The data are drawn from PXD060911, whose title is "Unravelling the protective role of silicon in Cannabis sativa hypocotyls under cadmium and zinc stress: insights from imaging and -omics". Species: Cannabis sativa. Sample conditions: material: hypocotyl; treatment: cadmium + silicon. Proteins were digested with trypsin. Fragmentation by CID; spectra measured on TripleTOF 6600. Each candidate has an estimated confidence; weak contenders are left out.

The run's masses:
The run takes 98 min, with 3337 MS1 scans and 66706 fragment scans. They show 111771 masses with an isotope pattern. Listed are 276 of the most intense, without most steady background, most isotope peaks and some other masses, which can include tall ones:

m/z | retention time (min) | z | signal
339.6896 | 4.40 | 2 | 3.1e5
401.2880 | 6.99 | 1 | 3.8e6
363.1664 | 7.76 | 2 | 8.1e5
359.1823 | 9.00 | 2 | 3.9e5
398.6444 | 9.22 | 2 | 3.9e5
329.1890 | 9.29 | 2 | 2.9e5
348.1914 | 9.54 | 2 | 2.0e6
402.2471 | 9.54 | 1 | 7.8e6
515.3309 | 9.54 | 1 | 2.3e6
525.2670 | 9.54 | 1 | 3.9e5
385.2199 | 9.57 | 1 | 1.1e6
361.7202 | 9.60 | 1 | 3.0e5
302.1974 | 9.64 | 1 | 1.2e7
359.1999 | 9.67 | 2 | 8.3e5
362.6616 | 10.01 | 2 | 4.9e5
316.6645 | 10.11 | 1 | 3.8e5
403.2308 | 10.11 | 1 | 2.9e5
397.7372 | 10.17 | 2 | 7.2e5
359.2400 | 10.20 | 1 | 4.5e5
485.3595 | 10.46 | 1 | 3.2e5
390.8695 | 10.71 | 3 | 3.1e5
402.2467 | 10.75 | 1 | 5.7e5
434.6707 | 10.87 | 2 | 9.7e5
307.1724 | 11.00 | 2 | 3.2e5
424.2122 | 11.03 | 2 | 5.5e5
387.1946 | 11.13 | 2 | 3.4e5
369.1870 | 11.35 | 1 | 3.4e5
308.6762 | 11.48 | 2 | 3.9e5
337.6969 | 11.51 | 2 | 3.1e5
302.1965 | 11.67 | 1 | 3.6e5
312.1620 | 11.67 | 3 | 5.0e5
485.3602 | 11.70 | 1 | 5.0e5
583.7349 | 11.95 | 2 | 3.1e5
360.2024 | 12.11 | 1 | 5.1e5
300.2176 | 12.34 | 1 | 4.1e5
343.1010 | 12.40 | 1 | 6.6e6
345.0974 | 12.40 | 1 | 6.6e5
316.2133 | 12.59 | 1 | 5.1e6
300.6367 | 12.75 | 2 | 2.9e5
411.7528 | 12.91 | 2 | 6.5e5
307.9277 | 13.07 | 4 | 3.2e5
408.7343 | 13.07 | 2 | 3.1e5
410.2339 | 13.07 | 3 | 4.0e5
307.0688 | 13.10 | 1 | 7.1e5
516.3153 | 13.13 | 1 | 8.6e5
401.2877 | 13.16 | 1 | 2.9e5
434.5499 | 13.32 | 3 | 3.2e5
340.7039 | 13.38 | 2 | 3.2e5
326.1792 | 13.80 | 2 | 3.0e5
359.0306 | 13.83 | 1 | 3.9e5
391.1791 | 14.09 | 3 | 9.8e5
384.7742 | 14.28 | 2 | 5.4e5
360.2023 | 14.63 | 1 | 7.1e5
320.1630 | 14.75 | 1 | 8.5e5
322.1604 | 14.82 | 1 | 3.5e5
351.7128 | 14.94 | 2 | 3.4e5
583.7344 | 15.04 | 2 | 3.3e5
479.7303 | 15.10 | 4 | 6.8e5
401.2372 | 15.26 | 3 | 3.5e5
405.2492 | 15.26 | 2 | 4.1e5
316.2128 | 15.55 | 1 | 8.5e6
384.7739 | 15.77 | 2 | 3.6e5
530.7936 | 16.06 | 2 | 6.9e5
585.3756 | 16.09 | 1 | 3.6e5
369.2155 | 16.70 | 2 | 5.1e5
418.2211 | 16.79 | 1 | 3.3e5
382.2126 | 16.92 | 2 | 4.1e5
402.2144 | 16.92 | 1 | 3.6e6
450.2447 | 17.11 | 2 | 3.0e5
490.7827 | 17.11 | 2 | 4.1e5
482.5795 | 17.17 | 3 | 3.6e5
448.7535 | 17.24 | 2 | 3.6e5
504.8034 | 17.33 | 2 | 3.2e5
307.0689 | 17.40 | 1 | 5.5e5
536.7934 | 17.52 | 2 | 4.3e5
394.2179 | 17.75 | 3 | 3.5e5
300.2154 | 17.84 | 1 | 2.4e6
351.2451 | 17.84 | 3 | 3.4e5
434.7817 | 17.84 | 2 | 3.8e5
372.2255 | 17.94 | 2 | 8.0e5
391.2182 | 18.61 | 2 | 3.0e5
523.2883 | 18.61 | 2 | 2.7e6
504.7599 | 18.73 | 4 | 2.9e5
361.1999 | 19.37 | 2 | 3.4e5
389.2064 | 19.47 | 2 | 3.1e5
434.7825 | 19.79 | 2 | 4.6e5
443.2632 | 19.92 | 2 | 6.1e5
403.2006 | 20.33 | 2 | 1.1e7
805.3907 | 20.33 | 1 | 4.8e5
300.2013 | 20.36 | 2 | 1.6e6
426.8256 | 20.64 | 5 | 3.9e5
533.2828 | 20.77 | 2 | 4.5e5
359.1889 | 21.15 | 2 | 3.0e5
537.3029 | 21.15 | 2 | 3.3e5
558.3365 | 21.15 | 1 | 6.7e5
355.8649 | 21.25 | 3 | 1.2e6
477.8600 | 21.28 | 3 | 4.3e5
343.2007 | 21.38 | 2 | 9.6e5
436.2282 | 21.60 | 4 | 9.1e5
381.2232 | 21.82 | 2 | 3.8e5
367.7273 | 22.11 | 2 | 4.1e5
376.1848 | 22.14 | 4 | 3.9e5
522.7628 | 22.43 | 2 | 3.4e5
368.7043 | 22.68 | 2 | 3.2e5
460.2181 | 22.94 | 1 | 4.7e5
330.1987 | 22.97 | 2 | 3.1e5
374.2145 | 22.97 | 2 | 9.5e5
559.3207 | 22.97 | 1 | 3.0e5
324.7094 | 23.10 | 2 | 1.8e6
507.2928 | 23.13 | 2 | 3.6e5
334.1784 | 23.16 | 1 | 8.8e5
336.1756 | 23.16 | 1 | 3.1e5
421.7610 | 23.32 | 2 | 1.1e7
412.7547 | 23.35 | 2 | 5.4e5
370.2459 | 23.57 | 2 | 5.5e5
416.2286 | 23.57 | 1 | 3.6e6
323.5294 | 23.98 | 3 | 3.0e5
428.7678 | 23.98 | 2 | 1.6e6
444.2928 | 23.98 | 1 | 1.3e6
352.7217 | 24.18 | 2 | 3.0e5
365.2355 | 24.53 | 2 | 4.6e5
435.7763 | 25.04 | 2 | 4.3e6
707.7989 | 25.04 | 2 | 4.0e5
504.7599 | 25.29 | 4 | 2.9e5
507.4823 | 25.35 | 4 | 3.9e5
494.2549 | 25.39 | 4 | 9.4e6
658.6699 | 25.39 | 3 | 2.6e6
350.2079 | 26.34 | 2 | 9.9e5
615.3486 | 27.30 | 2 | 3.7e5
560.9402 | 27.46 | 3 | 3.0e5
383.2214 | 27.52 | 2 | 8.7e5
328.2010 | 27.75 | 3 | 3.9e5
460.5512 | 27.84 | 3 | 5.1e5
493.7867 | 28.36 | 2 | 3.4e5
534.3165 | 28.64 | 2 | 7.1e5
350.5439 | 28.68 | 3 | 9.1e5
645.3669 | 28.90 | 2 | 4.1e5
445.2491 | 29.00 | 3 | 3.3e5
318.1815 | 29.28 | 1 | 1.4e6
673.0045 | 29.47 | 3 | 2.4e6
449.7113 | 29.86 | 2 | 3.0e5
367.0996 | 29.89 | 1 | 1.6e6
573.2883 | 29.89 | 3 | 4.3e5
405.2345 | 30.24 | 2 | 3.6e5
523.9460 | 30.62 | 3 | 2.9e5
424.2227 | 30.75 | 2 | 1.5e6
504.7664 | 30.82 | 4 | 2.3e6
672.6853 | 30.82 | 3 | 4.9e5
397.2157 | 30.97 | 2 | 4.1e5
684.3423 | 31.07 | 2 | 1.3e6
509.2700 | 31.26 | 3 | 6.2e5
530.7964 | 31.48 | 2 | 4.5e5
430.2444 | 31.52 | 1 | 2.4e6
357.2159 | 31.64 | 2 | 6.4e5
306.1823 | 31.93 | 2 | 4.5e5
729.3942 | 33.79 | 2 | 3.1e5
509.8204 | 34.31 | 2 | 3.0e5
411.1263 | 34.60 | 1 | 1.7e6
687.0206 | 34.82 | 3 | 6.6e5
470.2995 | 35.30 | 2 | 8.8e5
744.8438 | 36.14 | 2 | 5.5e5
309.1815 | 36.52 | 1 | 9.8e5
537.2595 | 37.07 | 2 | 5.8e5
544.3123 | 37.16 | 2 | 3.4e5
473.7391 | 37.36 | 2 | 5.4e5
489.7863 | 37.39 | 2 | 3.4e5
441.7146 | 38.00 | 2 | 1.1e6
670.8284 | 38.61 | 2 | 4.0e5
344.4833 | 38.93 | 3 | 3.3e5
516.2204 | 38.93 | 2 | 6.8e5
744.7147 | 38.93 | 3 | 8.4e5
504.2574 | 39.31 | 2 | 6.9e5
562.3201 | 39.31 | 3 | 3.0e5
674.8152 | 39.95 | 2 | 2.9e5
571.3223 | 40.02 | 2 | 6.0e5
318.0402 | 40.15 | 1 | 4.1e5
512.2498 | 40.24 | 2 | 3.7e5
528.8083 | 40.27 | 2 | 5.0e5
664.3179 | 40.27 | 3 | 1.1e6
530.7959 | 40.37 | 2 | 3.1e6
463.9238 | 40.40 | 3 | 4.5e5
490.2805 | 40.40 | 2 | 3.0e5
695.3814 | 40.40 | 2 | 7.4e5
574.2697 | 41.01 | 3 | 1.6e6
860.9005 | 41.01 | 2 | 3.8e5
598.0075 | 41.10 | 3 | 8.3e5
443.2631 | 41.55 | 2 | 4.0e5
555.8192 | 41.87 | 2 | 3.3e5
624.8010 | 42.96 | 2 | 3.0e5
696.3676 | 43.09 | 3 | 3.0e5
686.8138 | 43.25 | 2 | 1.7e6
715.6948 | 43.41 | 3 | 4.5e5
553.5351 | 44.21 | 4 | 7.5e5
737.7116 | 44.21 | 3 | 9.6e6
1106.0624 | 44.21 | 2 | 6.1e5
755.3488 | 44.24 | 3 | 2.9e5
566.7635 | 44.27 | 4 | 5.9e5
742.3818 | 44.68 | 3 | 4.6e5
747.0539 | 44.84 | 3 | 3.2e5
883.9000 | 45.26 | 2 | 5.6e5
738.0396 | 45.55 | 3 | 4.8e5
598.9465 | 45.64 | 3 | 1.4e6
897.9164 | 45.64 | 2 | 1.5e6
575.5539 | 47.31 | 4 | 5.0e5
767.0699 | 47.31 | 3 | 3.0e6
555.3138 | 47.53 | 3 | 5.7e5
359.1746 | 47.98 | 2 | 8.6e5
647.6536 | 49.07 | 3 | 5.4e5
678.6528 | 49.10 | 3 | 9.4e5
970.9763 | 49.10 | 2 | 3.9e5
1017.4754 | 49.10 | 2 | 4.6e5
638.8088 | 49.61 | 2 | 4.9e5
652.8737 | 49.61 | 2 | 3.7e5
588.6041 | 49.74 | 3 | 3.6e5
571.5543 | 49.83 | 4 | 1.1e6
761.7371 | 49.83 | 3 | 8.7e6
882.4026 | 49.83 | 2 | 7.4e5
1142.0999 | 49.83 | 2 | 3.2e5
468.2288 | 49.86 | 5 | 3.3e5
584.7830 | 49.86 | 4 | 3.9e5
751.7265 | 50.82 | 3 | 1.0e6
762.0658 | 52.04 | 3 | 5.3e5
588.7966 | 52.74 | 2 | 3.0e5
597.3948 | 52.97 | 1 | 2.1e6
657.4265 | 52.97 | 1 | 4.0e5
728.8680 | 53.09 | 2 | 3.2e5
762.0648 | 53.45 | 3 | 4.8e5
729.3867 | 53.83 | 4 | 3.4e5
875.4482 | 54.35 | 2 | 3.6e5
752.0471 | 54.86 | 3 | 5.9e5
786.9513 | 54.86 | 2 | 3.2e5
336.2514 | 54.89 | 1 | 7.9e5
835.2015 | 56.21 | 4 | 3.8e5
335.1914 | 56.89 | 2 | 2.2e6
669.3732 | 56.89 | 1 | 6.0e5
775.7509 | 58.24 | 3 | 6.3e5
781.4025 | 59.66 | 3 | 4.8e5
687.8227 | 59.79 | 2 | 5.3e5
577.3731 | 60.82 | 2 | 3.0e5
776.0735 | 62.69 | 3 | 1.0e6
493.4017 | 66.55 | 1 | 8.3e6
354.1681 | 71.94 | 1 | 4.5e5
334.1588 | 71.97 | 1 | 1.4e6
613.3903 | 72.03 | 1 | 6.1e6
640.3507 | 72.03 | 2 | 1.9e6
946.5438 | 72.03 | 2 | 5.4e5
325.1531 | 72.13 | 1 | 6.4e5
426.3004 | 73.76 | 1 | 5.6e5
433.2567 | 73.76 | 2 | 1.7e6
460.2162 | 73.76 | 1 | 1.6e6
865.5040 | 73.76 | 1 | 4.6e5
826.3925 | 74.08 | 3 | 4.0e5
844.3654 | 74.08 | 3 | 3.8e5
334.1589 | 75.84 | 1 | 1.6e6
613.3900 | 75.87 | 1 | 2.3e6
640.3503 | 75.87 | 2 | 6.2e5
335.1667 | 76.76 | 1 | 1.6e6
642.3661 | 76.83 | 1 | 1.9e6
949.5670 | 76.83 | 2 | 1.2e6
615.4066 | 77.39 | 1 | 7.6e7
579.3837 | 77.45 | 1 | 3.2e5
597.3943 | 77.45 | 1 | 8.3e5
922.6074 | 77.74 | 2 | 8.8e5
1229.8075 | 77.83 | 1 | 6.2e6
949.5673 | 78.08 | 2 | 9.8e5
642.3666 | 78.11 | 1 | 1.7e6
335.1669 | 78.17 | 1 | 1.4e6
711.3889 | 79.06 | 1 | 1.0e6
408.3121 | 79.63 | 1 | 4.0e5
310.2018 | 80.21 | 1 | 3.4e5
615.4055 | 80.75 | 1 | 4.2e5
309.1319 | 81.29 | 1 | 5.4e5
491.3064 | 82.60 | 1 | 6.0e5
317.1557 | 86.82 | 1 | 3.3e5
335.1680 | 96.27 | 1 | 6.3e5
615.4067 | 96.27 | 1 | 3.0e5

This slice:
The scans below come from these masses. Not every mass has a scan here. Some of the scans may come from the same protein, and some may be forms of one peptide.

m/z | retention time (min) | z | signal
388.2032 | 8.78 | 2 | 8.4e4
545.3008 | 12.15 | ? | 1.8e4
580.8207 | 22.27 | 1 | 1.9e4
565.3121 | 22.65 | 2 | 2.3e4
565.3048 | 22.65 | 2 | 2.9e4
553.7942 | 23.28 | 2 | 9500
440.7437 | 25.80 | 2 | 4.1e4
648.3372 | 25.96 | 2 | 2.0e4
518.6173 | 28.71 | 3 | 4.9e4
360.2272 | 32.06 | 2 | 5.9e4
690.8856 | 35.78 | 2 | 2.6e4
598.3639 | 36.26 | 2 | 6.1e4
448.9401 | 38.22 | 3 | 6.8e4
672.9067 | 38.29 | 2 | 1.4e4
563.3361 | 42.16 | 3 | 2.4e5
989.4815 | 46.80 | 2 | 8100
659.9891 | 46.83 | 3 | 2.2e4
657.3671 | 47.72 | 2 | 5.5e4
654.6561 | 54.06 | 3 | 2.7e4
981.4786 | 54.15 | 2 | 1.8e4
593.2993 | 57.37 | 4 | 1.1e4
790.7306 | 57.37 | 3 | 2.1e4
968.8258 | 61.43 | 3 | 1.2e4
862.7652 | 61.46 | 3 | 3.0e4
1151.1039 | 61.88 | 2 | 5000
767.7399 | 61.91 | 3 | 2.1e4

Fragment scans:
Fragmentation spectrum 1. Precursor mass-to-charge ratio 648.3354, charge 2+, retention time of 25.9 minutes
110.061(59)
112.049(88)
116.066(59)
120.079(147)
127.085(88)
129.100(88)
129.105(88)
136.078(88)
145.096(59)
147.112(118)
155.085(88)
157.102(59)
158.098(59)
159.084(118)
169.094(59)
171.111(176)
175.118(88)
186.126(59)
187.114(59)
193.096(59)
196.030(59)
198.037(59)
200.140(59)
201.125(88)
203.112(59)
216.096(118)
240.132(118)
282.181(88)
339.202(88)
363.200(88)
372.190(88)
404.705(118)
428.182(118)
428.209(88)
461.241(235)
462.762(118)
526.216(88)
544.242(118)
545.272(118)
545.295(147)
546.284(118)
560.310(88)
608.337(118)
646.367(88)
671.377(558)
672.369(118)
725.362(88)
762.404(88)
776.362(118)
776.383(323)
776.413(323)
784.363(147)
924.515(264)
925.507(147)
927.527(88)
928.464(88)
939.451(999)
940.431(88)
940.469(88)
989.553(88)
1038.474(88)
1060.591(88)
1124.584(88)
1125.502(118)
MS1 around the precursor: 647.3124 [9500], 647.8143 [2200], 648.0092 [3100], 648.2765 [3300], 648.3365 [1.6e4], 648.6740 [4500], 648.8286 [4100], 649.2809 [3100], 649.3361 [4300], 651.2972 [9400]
Ion assignments: y_1 175.118, y_4 461.241, y_5 560.310, y_7 776.383, y_8 939.451, b_2 171.111, b_3-H2O 240.132, b_4-H2O 339.202, int(EVQA) 428.209, imm. Y 136.078
Rank 1: VASVYSEVQASR (99%)

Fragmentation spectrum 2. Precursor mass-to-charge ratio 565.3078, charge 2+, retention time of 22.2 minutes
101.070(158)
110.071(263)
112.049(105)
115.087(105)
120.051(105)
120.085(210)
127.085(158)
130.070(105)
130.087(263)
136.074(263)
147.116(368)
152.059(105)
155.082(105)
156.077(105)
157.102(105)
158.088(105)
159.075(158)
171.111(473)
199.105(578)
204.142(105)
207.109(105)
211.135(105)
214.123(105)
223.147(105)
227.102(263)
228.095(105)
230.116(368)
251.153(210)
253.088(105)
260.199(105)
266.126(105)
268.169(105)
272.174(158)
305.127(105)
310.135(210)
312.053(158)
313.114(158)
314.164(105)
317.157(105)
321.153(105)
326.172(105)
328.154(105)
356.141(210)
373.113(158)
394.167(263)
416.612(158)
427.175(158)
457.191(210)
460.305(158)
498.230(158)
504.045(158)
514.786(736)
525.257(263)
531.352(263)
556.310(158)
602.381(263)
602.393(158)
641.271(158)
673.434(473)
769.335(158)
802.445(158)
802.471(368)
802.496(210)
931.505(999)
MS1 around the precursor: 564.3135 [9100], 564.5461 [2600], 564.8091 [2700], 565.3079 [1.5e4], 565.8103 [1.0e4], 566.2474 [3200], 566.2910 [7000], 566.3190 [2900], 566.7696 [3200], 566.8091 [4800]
Ion assignments: y_1 147.116, y_2 260.199, y_4 460.305, y_5 531.352, y_6 602.393, y_7 673.434, y_8 802.471, y_9 931.505, y_10++ 514.786, b_2 199.105, b_3 328.154, b_4 457.191, y_1-NH3 130.087, b_3-H2O 310.135, a_2 171.111, prec-H2O++ 556.310, int(PE) 227.102
Rank 1: TPEEAAAVTIK (99%)

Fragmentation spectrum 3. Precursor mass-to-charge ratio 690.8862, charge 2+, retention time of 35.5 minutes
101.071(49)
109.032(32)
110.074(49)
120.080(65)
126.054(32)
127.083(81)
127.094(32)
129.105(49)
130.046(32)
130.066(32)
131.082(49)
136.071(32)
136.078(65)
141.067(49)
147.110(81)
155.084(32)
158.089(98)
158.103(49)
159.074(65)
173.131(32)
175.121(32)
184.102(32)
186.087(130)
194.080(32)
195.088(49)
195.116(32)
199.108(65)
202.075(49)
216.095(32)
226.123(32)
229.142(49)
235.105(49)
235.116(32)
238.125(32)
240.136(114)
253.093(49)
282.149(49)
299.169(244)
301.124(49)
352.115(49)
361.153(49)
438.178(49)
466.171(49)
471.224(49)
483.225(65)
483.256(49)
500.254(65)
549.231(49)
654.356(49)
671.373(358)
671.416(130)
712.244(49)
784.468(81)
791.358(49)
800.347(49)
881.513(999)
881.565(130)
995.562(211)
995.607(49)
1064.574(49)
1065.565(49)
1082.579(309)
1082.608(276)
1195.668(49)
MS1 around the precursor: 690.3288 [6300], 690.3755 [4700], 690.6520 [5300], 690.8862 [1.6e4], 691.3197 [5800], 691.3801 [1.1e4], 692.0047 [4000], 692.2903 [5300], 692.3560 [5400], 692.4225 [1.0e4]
Ion assignments: y_1 175.121, y_6 671.373, y_7 784.468, y_8 881.513, y_9 995.562, y_10 1082.608, y_11 1195.668, b_2 186.087, b_3 299.169, b_5 500.254, y_6-NH3 654.356, y_10-H2O 1064.574, y_10-NH3 1065.565, b_3-NH3 282.149, b_5-NH3 483.225, a_2 158.089
Rank 1: NALSNPLPNTLAR (99%)

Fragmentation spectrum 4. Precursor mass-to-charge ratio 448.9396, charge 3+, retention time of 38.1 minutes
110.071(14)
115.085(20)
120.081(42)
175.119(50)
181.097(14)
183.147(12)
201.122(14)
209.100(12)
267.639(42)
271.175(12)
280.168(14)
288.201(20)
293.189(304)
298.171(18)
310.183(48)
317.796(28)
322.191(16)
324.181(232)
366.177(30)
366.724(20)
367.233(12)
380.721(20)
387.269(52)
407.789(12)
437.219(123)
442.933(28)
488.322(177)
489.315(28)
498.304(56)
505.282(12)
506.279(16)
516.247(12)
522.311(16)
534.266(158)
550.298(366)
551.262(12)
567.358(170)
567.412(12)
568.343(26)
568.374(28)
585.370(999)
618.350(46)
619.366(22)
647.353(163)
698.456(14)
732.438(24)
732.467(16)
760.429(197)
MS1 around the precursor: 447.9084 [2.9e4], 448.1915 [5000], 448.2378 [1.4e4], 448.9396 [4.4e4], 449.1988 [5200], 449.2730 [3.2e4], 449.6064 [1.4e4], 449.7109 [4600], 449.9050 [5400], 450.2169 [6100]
Ion assignments: y_1 175.119, y_2 288.201, y_3 387.269, y_4 488.322, y_5 585.370, y_5++ 293.189, y_6 698.456, b_3 366.177, b_4 437.219, b_5 550.298, b_6 647.353, b_6++ 324.181, b_7 760.429, b_7++ 380.721, y_2-NH3 271.175, y_5-H2O 567.358, y_5-NH3 568.343, a_2 201.122, a_7 732.438, prec-H2O+++ 442.933, imm. H 110.071
Rank 1: IDHALPLPTVIR (99%)

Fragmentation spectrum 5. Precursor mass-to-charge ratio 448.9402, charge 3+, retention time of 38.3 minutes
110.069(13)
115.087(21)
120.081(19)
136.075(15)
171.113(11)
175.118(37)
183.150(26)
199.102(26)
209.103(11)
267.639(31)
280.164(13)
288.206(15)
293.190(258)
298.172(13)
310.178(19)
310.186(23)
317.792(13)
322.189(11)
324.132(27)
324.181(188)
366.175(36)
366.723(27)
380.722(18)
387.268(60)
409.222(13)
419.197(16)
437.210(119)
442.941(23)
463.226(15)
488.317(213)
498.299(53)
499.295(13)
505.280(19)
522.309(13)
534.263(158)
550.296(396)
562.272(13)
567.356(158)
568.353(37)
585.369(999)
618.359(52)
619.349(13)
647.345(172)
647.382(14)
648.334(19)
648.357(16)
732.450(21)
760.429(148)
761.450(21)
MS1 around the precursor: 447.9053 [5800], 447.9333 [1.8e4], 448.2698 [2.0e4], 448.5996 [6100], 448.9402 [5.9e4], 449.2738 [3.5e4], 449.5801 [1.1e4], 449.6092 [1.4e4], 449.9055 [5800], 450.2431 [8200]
The same precursor as scan 4 and at about the same time. Shared peaks include that scan's b_7, b_7++, y_1, y_2, y_3, y_4, y_5 and y_5++.
Ion assignments: y_1 175.118, y_2 288.206, y_3 387.268, y_4 488.317, y_5 585.369, y_5++ 293.190, b_3 366.175, b_4 437.210, b_5 550.296, b_6 647.345, b_6++ 324.181, b_7 760.429, b_7++ 380.722, y_5-H2O 567.356, y_5-NH3 568.353, b_4-H2O 419.197, a_6 619.349, prec-H2O+++ 442.941, int(HA) 209.103, int(HAL) 322.189, imm. H 110.069
Rank 1: IDHALPLPTVIR (99%)

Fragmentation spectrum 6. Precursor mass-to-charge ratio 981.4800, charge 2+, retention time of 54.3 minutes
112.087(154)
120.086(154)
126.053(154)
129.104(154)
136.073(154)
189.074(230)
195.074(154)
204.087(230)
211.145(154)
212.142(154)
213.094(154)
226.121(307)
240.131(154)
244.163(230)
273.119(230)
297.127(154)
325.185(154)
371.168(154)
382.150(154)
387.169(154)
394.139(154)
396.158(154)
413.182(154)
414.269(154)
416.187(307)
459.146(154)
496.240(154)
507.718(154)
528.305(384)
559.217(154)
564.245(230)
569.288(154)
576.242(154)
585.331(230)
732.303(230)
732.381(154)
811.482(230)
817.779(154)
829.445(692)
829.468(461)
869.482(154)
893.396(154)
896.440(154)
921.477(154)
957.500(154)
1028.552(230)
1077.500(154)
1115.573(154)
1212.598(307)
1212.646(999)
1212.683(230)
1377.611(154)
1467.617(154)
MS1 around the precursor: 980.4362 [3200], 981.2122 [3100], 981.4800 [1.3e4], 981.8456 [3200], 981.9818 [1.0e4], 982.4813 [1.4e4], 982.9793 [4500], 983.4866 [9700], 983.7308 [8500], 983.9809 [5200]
Ion assignments: y_2 244.163, y_4 414.269, y_5 528.305, y_6 585.331, y_8 829.445, y_9 957.500, y_10 1028.552, y_11 1115.573, y_12 1212.646, y_17++ 896.440, b_5 564.245, b_13 1377.611, b_7-H2O 732.303, int(MFD) 394.139, int(PFGN) 416.187
Rank 1: LGMFDGEPSAQPFGNLGPK (99%)

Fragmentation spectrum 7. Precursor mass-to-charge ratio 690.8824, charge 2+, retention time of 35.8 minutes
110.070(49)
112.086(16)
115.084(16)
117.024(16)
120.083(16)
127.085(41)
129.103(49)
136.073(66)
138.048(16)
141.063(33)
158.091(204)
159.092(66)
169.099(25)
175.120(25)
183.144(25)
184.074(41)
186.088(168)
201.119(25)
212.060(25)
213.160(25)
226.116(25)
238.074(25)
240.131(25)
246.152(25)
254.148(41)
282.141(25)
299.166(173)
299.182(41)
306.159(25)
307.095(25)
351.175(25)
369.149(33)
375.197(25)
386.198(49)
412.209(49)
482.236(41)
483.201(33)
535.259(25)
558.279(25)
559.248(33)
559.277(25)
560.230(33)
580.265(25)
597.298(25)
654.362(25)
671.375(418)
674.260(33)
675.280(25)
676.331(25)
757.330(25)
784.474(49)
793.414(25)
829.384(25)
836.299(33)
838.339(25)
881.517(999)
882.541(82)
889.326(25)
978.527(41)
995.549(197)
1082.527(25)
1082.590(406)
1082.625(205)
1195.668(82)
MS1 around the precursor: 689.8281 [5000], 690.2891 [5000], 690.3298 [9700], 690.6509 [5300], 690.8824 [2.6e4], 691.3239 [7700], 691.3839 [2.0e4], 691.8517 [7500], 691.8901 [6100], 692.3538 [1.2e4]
Same precursor as scan 3 and at about the same time. Recurring here: scan 3's b_3, y_1, y_6, y_7, y_8, y_9, y_10 and y_11.
Ion assignments: y_1 175.120, y_2 246.152, y_6 671.375, y_7 784.474, y_8 881.517, y_9 995.549, y_10 1082.590, y_11 1195.668, b_2 186.088, b_3 299.166, b_4 386.198, b_6 597.298, y_6-NH3 654.362, y_9-NH3 978.527, b_3-NH3 282.141, b_5-H2O 482.236, b_6-NH3 580.265, a_2 158.091, imm. R-NH3 112.086
Rank 1: NALSNPLPNTLAR (99%)

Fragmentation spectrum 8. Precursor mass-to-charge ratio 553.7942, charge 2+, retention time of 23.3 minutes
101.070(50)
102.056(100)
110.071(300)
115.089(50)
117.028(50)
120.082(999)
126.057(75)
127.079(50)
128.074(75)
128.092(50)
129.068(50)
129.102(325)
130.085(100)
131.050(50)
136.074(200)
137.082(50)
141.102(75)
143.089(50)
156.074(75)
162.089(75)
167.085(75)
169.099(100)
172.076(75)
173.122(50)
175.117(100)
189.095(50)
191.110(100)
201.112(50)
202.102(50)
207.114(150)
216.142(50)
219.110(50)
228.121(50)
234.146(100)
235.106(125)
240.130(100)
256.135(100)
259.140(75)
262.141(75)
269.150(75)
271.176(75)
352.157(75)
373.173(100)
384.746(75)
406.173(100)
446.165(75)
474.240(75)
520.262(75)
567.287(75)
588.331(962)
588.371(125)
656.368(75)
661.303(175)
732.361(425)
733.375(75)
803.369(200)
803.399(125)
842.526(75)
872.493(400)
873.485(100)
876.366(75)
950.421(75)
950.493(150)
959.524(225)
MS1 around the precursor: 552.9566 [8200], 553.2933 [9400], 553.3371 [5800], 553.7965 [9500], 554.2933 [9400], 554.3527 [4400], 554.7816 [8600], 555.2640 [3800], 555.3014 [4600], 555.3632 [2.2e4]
Ion assignments: y_2 234.146, y_6 588.331, y_9 872.493, y_10 959.524, b_2 235.106, b_4 406.173, y_1-H2O 129.102, y_1-NH3 130.085, a_2 207.114, imm. F 120.082
Rank 1: FSGNIPASVSK (60%); else another sequence or form (40%)

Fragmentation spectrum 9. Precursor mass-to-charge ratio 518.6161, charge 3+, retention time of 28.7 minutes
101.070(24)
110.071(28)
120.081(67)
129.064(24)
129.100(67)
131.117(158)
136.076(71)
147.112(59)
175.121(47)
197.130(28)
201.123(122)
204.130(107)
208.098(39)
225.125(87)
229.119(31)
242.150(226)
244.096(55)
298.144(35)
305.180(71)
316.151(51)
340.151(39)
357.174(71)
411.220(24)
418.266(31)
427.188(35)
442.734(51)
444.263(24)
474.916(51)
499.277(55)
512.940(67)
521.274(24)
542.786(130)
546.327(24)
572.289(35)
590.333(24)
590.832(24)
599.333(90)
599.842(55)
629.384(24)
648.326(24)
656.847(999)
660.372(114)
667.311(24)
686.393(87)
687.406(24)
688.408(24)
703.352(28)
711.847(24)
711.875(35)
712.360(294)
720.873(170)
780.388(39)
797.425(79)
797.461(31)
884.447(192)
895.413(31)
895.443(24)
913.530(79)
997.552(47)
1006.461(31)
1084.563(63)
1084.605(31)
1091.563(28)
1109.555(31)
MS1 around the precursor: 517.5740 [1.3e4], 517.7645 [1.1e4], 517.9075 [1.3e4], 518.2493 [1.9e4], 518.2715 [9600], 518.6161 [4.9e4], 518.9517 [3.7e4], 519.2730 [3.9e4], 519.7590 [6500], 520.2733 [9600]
Ion assignments: y_1 147.112, y_2 204.130, y_3 305.180, y_4 418.266, y_5 546.327, y_6 660.372, y_7 797.425, y_8 884.447, y_8++ 442.734, y_9 997.552, y_9++ 499.277, y_10 1084.563, y_10++ 542.786, y_11++ 599.333, y_12++ 656.847, y_13++ 720.873, b_2 242.150, b_3 357.174, y_4-NH3++ 201.123, y_7-NH3 780.388, y_11-H2O++ 590.333, y_12-NH3++ 648.326, y_13-H2O++ 711.875, y_13-NH3++ 712.360, b_2-NH3 225.125, b_3-NH3 340.151, prec-NH3+++ 512.940, int(DL) 229.119, int(DLS) 316.151, imm. Q 101.070, imm. H 110.071, y_11-H2O++ 13C 590.832
Rank 1: LQDLSLSHNQLTGK (99%)

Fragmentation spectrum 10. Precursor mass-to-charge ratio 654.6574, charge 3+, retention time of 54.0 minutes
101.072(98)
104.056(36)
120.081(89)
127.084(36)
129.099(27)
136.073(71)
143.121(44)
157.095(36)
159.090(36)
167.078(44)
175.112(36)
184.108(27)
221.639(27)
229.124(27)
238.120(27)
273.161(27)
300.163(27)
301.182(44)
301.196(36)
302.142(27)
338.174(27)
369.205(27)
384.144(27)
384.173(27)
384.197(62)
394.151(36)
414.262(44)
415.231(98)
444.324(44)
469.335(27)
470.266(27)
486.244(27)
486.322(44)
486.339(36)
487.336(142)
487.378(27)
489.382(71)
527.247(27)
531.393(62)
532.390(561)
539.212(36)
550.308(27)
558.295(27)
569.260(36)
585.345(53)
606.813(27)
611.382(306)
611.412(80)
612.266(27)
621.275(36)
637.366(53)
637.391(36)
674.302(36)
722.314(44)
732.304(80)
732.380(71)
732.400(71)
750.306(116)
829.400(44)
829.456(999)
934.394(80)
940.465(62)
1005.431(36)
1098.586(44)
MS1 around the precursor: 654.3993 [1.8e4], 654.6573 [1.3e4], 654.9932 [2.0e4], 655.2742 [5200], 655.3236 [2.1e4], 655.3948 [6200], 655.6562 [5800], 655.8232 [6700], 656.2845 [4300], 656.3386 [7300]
Ion assignments: y_3 301.182, y_7 732.400, y_8 829.456, y_8++ 415.231, y_11++ 558.295, y_12++ 606.813, b_6 621.275, b_7 750.306, b_9 934.394, b_10 1005.431, b_7-H2O 732.304, a_2 143.121, a_7 722.314, imm. Q 101.072, imm. F 120.081
Rank 1: LGMFDGEPSAQPFGNLGPK (99%)

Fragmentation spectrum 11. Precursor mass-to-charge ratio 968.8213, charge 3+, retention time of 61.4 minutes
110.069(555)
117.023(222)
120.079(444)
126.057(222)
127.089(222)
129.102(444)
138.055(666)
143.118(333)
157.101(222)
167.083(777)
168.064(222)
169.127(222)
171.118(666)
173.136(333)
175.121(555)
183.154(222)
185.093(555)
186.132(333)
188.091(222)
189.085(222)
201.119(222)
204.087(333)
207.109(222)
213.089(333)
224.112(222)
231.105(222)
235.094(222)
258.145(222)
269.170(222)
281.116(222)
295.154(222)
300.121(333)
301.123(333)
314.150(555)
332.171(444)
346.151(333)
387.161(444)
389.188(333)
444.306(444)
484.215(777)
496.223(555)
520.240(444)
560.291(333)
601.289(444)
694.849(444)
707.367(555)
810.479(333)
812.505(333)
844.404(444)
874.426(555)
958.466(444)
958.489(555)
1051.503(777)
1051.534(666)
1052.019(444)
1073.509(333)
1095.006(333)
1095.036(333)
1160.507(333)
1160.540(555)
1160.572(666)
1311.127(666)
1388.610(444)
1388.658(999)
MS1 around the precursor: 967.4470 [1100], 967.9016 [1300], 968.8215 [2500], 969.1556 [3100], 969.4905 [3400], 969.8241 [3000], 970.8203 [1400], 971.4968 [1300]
Ion assignments: y_1 175.121, y_9 958.489, y_10 1073.509, y_11 1160.540, y_13 1388.658, y_20++ 1051.503, y_21++ 1095.036, y_25++ 1311.127, y_25+++ 874.426, a_2 143.118, int(SPD) 300.121, int(PSFTS) 520.240, imm. H 110.069, imm. F 120.079
Rank 1: GILPSFTSPDSLTSIDLSDNHFSGGLAR (90%)

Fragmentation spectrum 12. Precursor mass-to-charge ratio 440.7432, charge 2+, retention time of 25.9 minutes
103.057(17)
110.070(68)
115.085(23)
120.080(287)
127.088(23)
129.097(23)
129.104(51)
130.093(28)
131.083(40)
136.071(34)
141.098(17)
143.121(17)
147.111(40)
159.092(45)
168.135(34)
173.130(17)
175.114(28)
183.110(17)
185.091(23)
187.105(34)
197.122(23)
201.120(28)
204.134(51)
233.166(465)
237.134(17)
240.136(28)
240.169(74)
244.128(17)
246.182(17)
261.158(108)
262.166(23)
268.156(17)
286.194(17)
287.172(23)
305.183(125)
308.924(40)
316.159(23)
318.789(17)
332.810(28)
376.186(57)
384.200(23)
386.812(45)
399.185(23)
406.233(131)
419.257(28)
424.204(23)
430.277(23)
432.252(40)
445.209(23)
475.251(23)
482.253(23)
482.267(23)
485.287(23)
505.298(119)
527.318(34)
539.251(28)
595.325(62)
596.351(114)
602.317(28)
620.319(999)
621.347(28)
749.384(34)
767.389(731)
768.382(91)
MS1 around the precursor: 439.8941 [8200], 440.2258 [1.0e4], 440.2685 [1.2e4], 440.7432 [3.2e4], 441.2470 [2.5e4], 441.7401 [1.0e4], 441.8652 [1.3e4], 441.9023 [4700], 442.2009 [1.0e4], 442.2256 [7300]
Ion assignments: y_1 147.111, y_2 204.134, y_3 305.183, y_4 406.233, y_5 505.298, y_6 620.319, y_7 767.389, y_7++ 384.200, b_2 261.158, b_3 376.186, b_4 475.251, y_2-NH3 187.105, y_3-H2O 287.172, y_6-H2O 602.317, y_7-H2O 749.384, a_2 233.166, imm. F 120.080
Rank 1: IFDVTTGK (99%)

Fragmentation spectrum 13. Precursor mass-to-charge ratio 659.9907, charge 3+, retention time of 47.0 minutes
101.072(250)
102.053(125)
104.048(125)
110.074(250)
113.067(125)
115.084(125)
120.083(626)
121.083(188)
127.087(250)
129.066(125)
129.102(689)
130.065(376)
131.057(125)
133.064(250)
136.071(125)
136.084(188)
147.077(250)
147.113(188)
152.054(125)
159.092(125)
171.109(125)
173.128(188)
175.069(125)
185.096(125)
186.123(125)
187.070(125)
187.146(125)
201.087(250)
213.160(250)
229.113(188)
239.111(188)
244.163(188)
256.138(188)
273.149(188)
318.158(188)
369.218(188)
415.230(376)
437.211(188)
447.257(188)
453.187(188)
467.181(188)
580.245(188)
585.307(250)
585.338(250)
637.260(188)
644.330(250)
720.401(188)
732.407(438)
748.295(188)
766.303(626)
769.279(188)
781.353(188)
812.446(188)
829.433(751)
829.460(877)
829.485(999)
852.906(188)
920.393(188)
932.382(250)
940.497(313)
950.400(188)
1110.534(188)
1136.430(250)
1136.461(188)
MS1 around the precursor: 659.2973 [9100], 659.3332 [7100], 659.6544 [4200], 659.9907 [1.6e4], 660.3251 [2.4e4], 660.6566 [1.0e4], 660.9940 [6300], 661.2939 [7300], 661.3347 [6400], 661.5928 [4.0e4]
Relative to scan 10, the neutral mass is about 16.00 Da heavier. Shared peaks include that scan's y_7, y_8 and y_8++. Moved by the same mass: that scan's b_6 to 637.260, b_7 to 766.303, b_9 to 950.400.
Ion assignments: y_1 147.113, y_2 244.163, y_6 585.338, y_7 732.407, y_8 829.460, y_8++ 415.230, b_5 580.245, b_6 637.260, b_7 766.303, b_9 950.400, y_1-H2O 129.102, y_8-NH3 812.446, y_9-NH3 940.497, b_7-H2O 748.295, b_9-H2O 932.382, imm. Q 101.072, imm. F 120.083
Rank 1: LGM(+15.99)FDGEPSAQPFGNLGPK (99%)

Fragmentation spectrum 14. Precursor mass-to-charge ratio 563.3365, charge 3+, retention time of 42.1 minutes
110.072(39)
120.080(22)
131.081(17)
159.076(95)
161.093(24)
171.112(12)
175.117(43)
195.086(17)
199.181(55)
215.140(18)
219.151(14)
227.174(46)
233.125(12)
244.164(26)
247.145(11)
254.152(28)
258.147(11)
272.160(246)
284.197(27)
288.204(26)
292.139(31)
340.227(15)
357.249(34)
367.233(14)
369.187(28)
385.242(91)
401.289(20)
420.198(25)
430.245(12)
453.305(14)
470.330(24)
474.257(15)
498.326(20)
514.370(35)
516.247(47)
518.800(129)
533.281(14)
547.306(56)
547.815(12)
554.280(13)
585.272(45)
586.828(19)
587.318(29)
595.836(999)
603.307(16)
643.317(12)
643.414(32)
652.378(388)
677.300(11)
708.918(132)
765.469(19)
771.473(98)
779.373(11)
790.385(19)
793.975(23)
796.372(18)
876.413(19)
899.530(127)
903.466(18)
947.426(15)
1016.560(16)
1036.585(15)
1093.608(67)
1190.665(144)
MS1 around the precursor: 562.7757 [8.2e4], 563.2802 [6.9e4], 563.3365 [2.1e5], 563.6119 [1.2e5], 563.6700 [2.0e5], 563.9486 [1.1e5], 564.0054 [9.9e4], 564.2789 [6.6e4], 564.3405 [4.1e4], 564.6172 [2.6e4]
Ion assignments: y_1 175.117, y_2 288.204, y_3 401.289, y_4 514.370, y_5 643.414, y_6 771.473, y_7 899.530, y_8 1036.585, y_8++ 518.800, y_9 1093.608, y_9++ 547.306, y_10 1190.665, y_10++ 595.836, y_11++ 652.378, y_12++ 708.918, y_13++ 765.469, y_14++ 793.975, b_2 159.076, b_3 272.160, b_4 385.242, b_5 498.326, y_10-H2O++ 586.828, y_10-NH3++ 587.318, b_3-H2O 254.152, b_4-H2O 367.233, a_2 131.081, a_3 244.164, a_4 357.249, int(GL) 171.112, int(GH) 195.086, int(LL-CO) 199.181, int(LL) 227.174, int(GLL) 284.197, int(PGH) 292.139, int(PGHQ) 420.198, int(PGHQQE) 677.300, imm. H 110.072
Rank 1: TGLLLPGHQQELILR (99%)

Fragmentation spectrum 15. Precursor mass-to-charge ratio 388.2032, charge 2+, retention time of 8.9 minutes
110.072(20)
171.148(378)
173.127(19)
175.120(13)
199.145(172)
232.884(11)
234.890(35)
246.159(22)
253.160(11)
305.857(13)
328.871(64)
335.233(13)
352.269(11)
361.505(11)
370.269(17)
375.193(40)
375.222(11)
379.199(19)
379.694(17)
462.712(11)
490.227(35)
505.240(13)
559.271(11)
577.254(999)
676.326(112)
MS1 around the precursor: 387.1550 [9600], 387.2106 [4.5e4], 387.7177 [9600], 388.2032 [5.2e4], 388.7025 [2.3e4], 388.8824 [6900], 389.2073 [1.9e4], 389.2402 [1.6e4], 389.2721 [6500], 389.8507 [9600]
Ion assignments: y_1 175.120, y_2 246.159, y_3 375.193, y_4 490.227, y_5 577.254, y_6 676.326, b_2 199.145, a_2 171.148, prec-H2O++ 379.199, prec-NH3++ 379.694
Rank 1: VVSDEAR (99%)

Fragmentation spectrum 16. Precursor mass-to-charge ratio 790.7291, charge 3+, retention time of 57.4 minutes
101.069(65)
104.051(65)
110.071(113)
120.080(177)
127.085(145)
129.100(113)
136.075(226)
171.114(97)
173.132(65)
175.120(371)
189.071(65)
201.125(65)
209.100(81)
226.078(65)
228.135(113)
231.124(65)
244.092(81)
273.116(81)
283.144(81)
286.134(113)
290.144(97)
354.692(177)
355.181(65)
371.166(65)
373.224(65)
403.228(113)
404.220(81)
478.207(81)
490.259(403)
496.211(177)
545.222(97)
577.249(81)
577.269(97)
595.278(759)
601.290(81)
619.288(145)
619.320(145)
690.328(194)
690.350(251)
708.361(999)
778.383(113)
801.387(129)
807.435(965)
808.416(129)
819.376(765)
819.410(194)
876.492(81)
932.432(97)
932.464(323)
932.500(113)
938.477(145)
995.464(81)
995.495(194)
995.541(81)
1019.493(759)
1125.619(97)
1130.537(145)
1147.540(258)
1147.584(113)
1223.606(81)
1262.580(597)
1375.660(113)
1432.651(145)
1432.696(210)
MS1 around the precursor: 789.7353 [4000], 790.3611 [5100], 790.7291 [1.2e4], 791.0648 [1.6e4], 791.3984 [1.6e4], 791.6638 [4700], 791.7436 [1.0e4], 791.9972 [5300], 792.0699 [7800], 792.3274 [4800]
Ion assignments: y_1 175.120, y_2 290.144, y_3 403.228, y_4 490.259, y_6 690.350, y_7 819.376, y_8 932.464, y_9 1019.493, y_10 1147.540, y_11 1262.580, y_12 1375.660, y_13 1432.696, b_2 209.100, b_5 496.211, b_6 595.278, b_7 708.361, b_7++ 354.692, b_8 807.435, b_8++ 404.220, b_9 938.477, b_10 995.495, b_12 1223.606, y_2-NH3 273.116, y_5-H2O 601.290, y_7-H2O 801.387, y_10-NH3 1130.537, b_5-H2O 478.207, b_6-H2O 577.269, b_18-NH3++ 932.432, int(DQ) 244.092, imm. Q 101.069, imm. M 104.051, imm. H 110.071
Rank 1: HADATVLVMGLDQSIEAESLDR (99%)

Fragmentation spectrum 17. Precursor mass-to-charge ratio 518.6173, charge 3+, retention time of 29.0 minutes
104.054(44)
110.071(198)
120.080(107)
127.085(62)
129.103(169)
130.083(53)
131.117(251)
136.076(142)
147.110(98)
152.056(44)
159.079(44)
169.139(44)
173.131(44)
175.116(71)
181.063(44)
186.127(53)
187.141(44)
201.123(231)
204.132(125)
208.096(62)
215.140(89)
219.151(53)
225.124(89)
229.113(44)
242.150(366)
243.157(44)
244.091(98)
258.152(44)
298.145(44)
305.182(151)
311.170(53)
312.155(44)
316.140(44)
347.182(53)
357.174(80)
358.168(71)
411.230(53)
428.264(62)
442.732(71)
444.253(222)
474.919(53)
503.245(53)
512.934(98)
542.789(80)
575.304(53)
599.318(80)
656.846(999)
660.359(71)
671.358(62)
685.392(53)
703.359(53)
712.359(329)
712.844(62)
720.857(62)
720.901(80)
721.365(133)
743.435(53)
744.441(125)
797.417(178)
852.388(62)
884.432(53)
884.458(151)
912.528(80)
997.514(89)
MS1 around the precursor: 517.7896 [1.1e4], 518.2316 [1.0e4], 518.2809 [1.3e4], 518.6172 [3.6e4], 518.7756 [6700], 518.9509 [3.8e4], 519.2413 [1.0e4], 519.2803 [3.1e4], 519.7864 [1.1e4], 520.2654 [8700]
The same precursor as scan 9 and at about the same time. Recurring here: scan 9's y_2, y_3, y_6, y_7, y_8, y_8++, y_10++ and y_12++.
Ion assignments: y_1 147.110, y_2 204.132, y_3 305.182, y_6 660.359, y_7 797.417, y_8 884.458, y_8++ 442.732, y_10++ 542.789, y_12++ 656.846, b_2 242.150, b_3 357.174, y_1-H2O 129.103, y_4-NH3++ 201.123, y_13-NH3++ 712.359, b_2-NH3 225.124, prec-NH3+++ 512.934, int(LT) 215.140, int(QD) 244.091, imm. H 110.071
Rank 1: LQDLSLSHNQLTGK (99%)

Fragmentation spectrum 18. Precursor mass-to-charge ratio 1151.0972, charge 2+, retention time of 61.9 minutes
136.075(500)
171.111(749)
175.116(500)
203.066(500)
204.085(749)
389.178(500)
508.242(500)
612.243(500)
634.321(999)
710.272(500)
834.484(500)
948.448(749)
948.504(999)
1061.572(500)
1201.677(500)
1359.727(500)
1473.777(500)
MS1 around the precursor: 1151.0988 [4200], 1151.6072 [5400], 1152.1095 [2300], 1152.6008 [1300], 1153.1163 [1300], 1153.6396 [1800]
Ion assignments: y_1 175.116, y_5 634.321, y_9 1061.572, y_12 1359.727, y_13 1473.777, b_2 171.111
Rank 1: GLLSENDVNNALINTVTVQMR (90%)

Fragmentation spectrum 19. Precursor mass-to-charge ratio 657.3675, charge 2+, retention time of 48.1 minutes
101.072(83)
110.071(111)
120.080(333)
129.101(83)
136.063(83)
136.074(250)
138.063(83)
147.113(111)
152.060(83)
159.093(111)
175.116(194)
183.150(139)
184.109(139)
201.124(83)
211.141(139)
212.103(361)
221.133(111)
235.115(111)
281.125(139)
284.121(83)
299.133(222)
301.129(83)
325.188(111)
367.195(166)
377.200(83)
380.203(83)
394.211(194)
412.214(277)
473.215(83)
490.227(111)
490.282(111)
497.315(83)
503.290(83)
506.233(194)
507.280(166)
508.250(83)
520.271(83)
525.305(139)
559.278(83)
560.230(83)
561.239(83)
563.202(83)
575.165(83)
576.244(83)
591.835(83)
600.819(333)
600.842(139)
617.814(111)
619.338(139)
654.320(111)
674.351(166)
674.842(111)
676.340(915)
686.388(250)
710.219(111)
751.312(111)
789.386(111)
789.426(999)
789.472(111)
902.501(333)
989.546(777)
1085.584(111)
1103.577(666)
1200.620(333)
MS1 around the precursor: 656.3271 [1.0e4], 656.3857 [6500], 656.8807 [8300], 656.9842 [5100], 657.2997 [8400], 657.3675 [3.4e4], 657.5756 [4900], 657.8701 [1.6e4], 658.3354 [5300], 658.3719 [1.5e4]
Ion assignments: y_1 175.116, y_3 377.200, y_4 506.233, y_6 676.340, y_7 789.426, y_8 902.501, y_9 989.546, y_10 1103.577, y_11 1200.620, y_11++ 600.819, b_2 211.141, b_3 325.188, b_4 412.214, b_5 525.305, y_10-H2O 1085.584, b_4-H2O 394.211, b_5-H2O 507.280, a_2 183.150, int(PN) 212.103, int(PNS) 299.133
Rank 1: IPNSLLGIEAMR (99%)

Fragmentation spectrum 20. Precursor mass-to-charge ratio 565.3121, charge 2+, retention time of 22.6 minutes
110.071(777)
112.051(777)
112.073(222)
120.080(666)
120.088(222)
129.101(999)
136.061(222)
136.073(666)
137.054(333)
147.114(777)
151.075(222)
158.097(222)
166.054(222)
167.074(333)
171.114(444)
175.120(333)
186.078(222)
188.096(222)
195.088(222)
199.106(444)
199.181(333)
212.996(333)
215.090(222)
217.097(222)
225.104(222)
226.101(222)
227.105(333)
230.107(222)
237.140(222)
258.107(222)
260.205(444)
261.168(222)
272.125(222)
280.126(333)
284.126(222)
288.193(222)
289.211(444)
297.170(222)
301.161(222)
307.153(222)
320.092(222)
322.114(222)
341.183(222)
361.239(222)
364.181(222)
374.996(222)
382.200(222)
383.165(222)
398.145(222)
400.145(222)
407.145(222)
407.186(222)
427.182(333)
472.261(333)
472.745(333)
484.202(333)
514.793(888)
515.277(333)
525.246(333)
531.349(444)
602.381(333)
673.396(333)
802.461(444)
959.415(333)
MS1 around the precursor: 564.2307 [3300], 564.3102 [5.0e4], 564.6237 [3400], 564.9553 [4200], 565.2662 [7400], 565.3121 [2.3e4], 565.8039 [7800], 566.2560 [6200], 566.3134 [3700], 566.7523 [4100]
The same precursor as scan 2 and at about the same time. Shared peaks include scan 2's b_2, y_1, y_5, y_6, y_8 and y_10++.
Ion assignments: y_1 147.114, y_3 361.239, y_5 531.349, y_6 602.381, y_8 802.461, y_10++ 514.793, b_2 199.106, y_1-H2O 129.101, a_2 171.114
Rank 1: TPEEAAAVTIK (99%)

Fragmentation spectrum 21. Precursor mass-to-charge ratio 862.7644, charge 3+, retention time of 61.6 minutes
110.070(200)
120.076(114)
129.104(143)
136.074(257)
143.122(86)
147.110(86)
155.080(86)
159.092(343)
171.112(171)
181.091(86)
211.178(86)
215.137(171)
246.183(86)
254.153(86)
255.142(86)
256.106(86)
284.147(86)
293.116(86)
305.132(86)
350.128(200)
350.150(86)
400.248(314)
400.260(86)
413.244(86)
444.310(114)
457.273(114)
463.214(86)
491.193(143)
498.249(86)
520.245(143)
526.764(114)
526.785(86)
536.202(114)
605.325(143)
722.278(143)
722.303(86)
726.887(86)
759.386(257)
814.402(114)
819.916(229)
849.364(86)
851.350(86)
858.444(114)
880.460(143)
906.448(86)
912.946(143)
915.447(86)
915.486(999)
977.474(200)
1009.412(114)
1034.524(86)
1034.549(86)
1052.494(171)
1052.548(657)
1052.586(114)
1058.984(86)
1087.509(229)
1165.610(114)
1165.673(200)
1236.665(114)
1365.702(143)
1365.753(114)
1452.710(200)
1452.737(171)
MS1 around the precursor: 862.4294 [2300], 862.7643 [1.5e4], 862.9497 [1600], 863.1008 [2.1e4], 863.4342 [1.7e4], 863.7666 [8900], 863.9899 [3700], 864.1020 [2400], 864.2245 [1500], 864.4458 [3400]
Ion assignments: y_2 246.183, y_4 400.260, y_5 457.273, y_8 759.386, y_10 915.486, y_11 1052.548, y_11++ 526.785, y_12 1165.610, y_13 1236.665, y_14 1365.702, y_15 1452.737, y_15++ 726.887, y_16++ 819.916, y_17++ 912.946, y_18++ 977.474, y_20++ 1087.509, b_2 171.112, b_4 413.244, y_11-H2O 1034.549, int(GP) 155.080, int(IEGY) 463.214, imm. H 110.070, imm. Y 136.074, imm. W 159.092
Rank 1: LGIEGYEWWSEALHGVSNTGPGVK (99%)

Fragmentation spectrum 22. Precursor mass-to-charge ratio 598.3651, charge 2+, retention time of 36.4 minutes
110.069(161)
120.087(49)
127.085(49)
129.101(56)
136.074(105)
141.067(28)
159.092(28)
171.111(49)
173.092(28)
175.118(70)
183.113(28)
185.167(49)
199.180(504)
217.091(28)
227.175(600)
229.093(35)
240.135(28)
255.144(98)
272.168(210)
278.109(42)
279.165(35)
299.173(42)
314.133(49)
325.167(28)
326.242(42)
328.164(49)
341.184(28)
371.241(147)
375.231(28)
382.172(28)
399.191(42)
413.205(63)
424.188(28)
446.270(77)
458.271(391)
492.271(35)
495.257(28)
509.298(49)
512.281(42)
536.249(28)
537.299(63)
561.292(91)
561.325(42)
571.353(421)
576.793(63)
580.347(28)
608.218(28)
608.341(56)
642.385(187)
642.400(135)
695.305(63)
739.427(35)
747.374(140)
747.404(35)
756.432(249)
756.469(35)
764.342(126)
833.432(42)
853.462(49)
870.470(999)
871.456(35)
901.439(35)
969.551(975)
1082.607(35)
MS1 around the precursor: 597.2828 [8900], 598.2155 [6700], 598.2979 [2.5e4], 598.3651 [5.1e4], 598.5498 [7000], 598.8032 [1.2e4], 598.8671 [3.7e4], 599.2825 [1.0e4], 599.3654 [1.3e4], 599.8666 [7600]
Ion assignments: y_1 175.118, y_2 272.168, y_3 371.241, y_4 458.271, y_5 571.353, y_6 642.400, y_7 756.432, y_8 870.470, y_9 969.551, y_10 1082.607, b_2 227.175, b_3 326.242, y_2-NH3 255.144, y_8-NH3 853.462, b_5-NH3 537.299, b_6-NH3 608.341, a_2 199.180, int(NN) 229.093
Rank 1: LLVNNAISVPR (99%)

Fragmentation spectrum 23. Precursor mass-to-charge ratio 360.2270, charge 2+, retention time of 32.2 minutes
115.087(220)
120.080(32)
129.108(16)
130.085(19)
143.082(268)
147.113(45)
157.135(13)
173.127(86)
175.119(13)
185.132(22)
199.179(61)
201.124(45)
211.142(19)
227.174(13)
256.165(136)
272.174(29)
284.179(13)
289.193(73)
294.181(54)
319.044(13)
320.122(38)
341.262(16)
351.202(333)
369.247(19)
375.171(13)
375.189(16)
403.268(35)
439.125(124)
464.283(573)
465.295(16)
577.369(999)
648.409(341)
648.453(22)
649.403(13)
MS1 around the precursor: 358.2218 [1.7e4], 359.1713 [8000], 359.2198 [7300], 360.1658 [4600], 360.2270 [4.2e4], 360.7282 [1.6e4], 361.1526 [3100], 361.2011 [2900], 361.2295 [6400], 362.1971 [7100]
Ion assignments: y_1 147.113, y_2 294.181, y_3 351.202, y_4 464.283, y_5 577.369, y_5++ 289.193, y_6 648.409, b_2 143.082, b_3 256.165, b_4 369.247, y_1-NH3 130.085, a_2 115.087, int(LL-CO) 199.179, int(LL) 227.174, imm. F 120.080
Rank 1: AALLGFK (99%)

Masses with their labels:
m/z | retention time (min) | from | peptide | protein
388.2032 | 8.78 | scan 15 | VVSDEAR | Fibronectin type III-like domain-containing protein (A0A803Q4V2)
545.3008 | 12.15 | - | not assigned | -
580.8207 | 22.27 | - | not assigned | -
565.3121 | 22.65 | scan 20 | TPEEAAAVTIK | Fibronectin type III-like domain-containing protein (A0A803Q4V2)
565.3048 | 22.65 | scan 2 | TPEEAAAVTIK | Fibronectin type III-like domain-containing protein (A0A803Q4V2)
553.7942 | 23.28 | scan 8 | FSGNIPASVSK (uncertain) | Leucine-rich repeat-containing N-terminal plant-type domain-containing protein (A0A7J6FRS4), if the peptide is right
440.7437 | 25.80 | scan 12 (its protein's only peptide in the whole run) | IFDVTTGK | Cytochrome b5 heme-binding domain-containing protein (A0A7J6FM36) (rests on one peptide)
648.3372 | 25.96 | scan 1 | VASVYSEVQASR | PFP-BETA
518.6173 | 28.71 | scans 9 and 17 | LQDLSLSHNQLTGK | Leucine-rich repeat-containing N-terminal plant-type domain-containing protein (A0A7J6FRS4)
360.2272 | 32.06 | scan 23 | AALLGFK | Leucine-rich repeat-containing N-terminal plant-type domain-containing protein (A0A7J6FRS4)
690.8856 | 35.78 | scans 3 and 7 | NALSNPLPNTLAR | Leucine-rich repeat-containing N-terminal plant-type domain-containing protein (A0A7J6FRS4)
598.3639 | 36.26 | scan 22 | LLVNNAISVPR | Fibronectin type III-like domain-containing protein (A0A803Q4V2)
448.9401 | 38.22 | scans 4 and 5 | IDHALPLPTVIR | PFP-BETA
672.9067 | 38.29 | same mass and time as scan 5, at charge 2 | IDHALPLPTVIR | PFP-BETA
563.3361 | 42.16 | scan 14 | TGLLLPGHQQELILR | Fibronectin type III-like domain-containing protein (A0A803Q4V2)
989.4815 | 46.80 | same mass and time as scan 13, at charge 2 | LGM(+15.99)FDGEPSAQPFGNLGPK | Fibronectin type III-like domain-containing protein (A0A803Q4V2)
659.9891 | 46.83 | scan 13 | LGM(+15.99)FDGEPSAQPFGNLGPK | Fibronectin type III-like domain-containing protein (A0A803Q4V2)
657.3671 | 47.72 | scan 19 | IPNSLLGIEAMR | Leucine-rich repeat-containing N-terminal plant-type domain-containing protein (A0A7J6FRS4)
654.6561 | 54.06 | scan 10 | LGMFDGEPSAQPFGNLGPK | Fibronectin type III-like domain-containing protein (A0A803Q4V2)
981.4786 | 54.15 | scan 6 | LGMFDGEPSAQPFGNLGPK | Fibronectin type III-like domain-containing protein (A0A803Q4V2)
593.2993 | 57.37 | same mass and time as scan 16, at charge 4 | HADATVLVMGLDQSIEAESLDR | Fibronectin type III-like domain-containing protein (A0A803Q4V2)
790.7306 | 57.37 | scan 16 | HADATVLVMGLDQSIEAESLDR | Fibronectin type III-like domain-containing protein (A0A803Q4V2)
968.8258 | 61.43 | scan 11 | GILPSFTSPDSLTSIDLSDNHFSGGLAR | Leucine-rich repeat-containing N-terminal plant-type domain-containing protein (A0A7J6FRS4)
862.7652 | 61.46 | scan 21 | LGIEGYEWWSEALHGVSNTGPGVK | Fibronectin type III-like domain-containing protein (A0A803Q4V2)
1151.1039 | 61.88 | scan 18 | GLLSENDVNNALINTVTVQMR | Fibronectin type III-like domain-containing protein (A0A803Q4V2)
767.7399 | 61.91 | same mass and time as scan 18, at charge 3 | GLLSENDVNNALINTVTVQMR | Fibronectin type III-like domain-containing protein (A0A803Q4V2)

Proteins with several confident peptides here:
- Scans 1, 4 and 5: 2 peptides of Pyrophosphate--fructose 6-phosphate 1-phosphotransferase subunit beta (PFP-BETA, A0A803NYV2). These scans cover residues 19-42 of its 1309 residues.
- Scans 2, 6, 10, 13, 14, 15, 16, 18, 20, 21 and 22: 8 peptides of Fibronectin type III-like domain-containing protein (LOC115724183, A0A803Q4V2). These scans cover residues 79-113, 145-151, 316-326, 348-387 and 489-525 of its 784 residues.
- Scans 3, 7, 9, 11, 17, 19 and 23: 5 peptides of Leucine-rich repeat-containing N-terminal plant-type domain-containing protein (F8388_021072, A0A7J6FRS4). These scans cover residues 37-43, 253-266, 309-321, 362-389 and 531-542 of its 593 residues. Scan 8 may belong here too.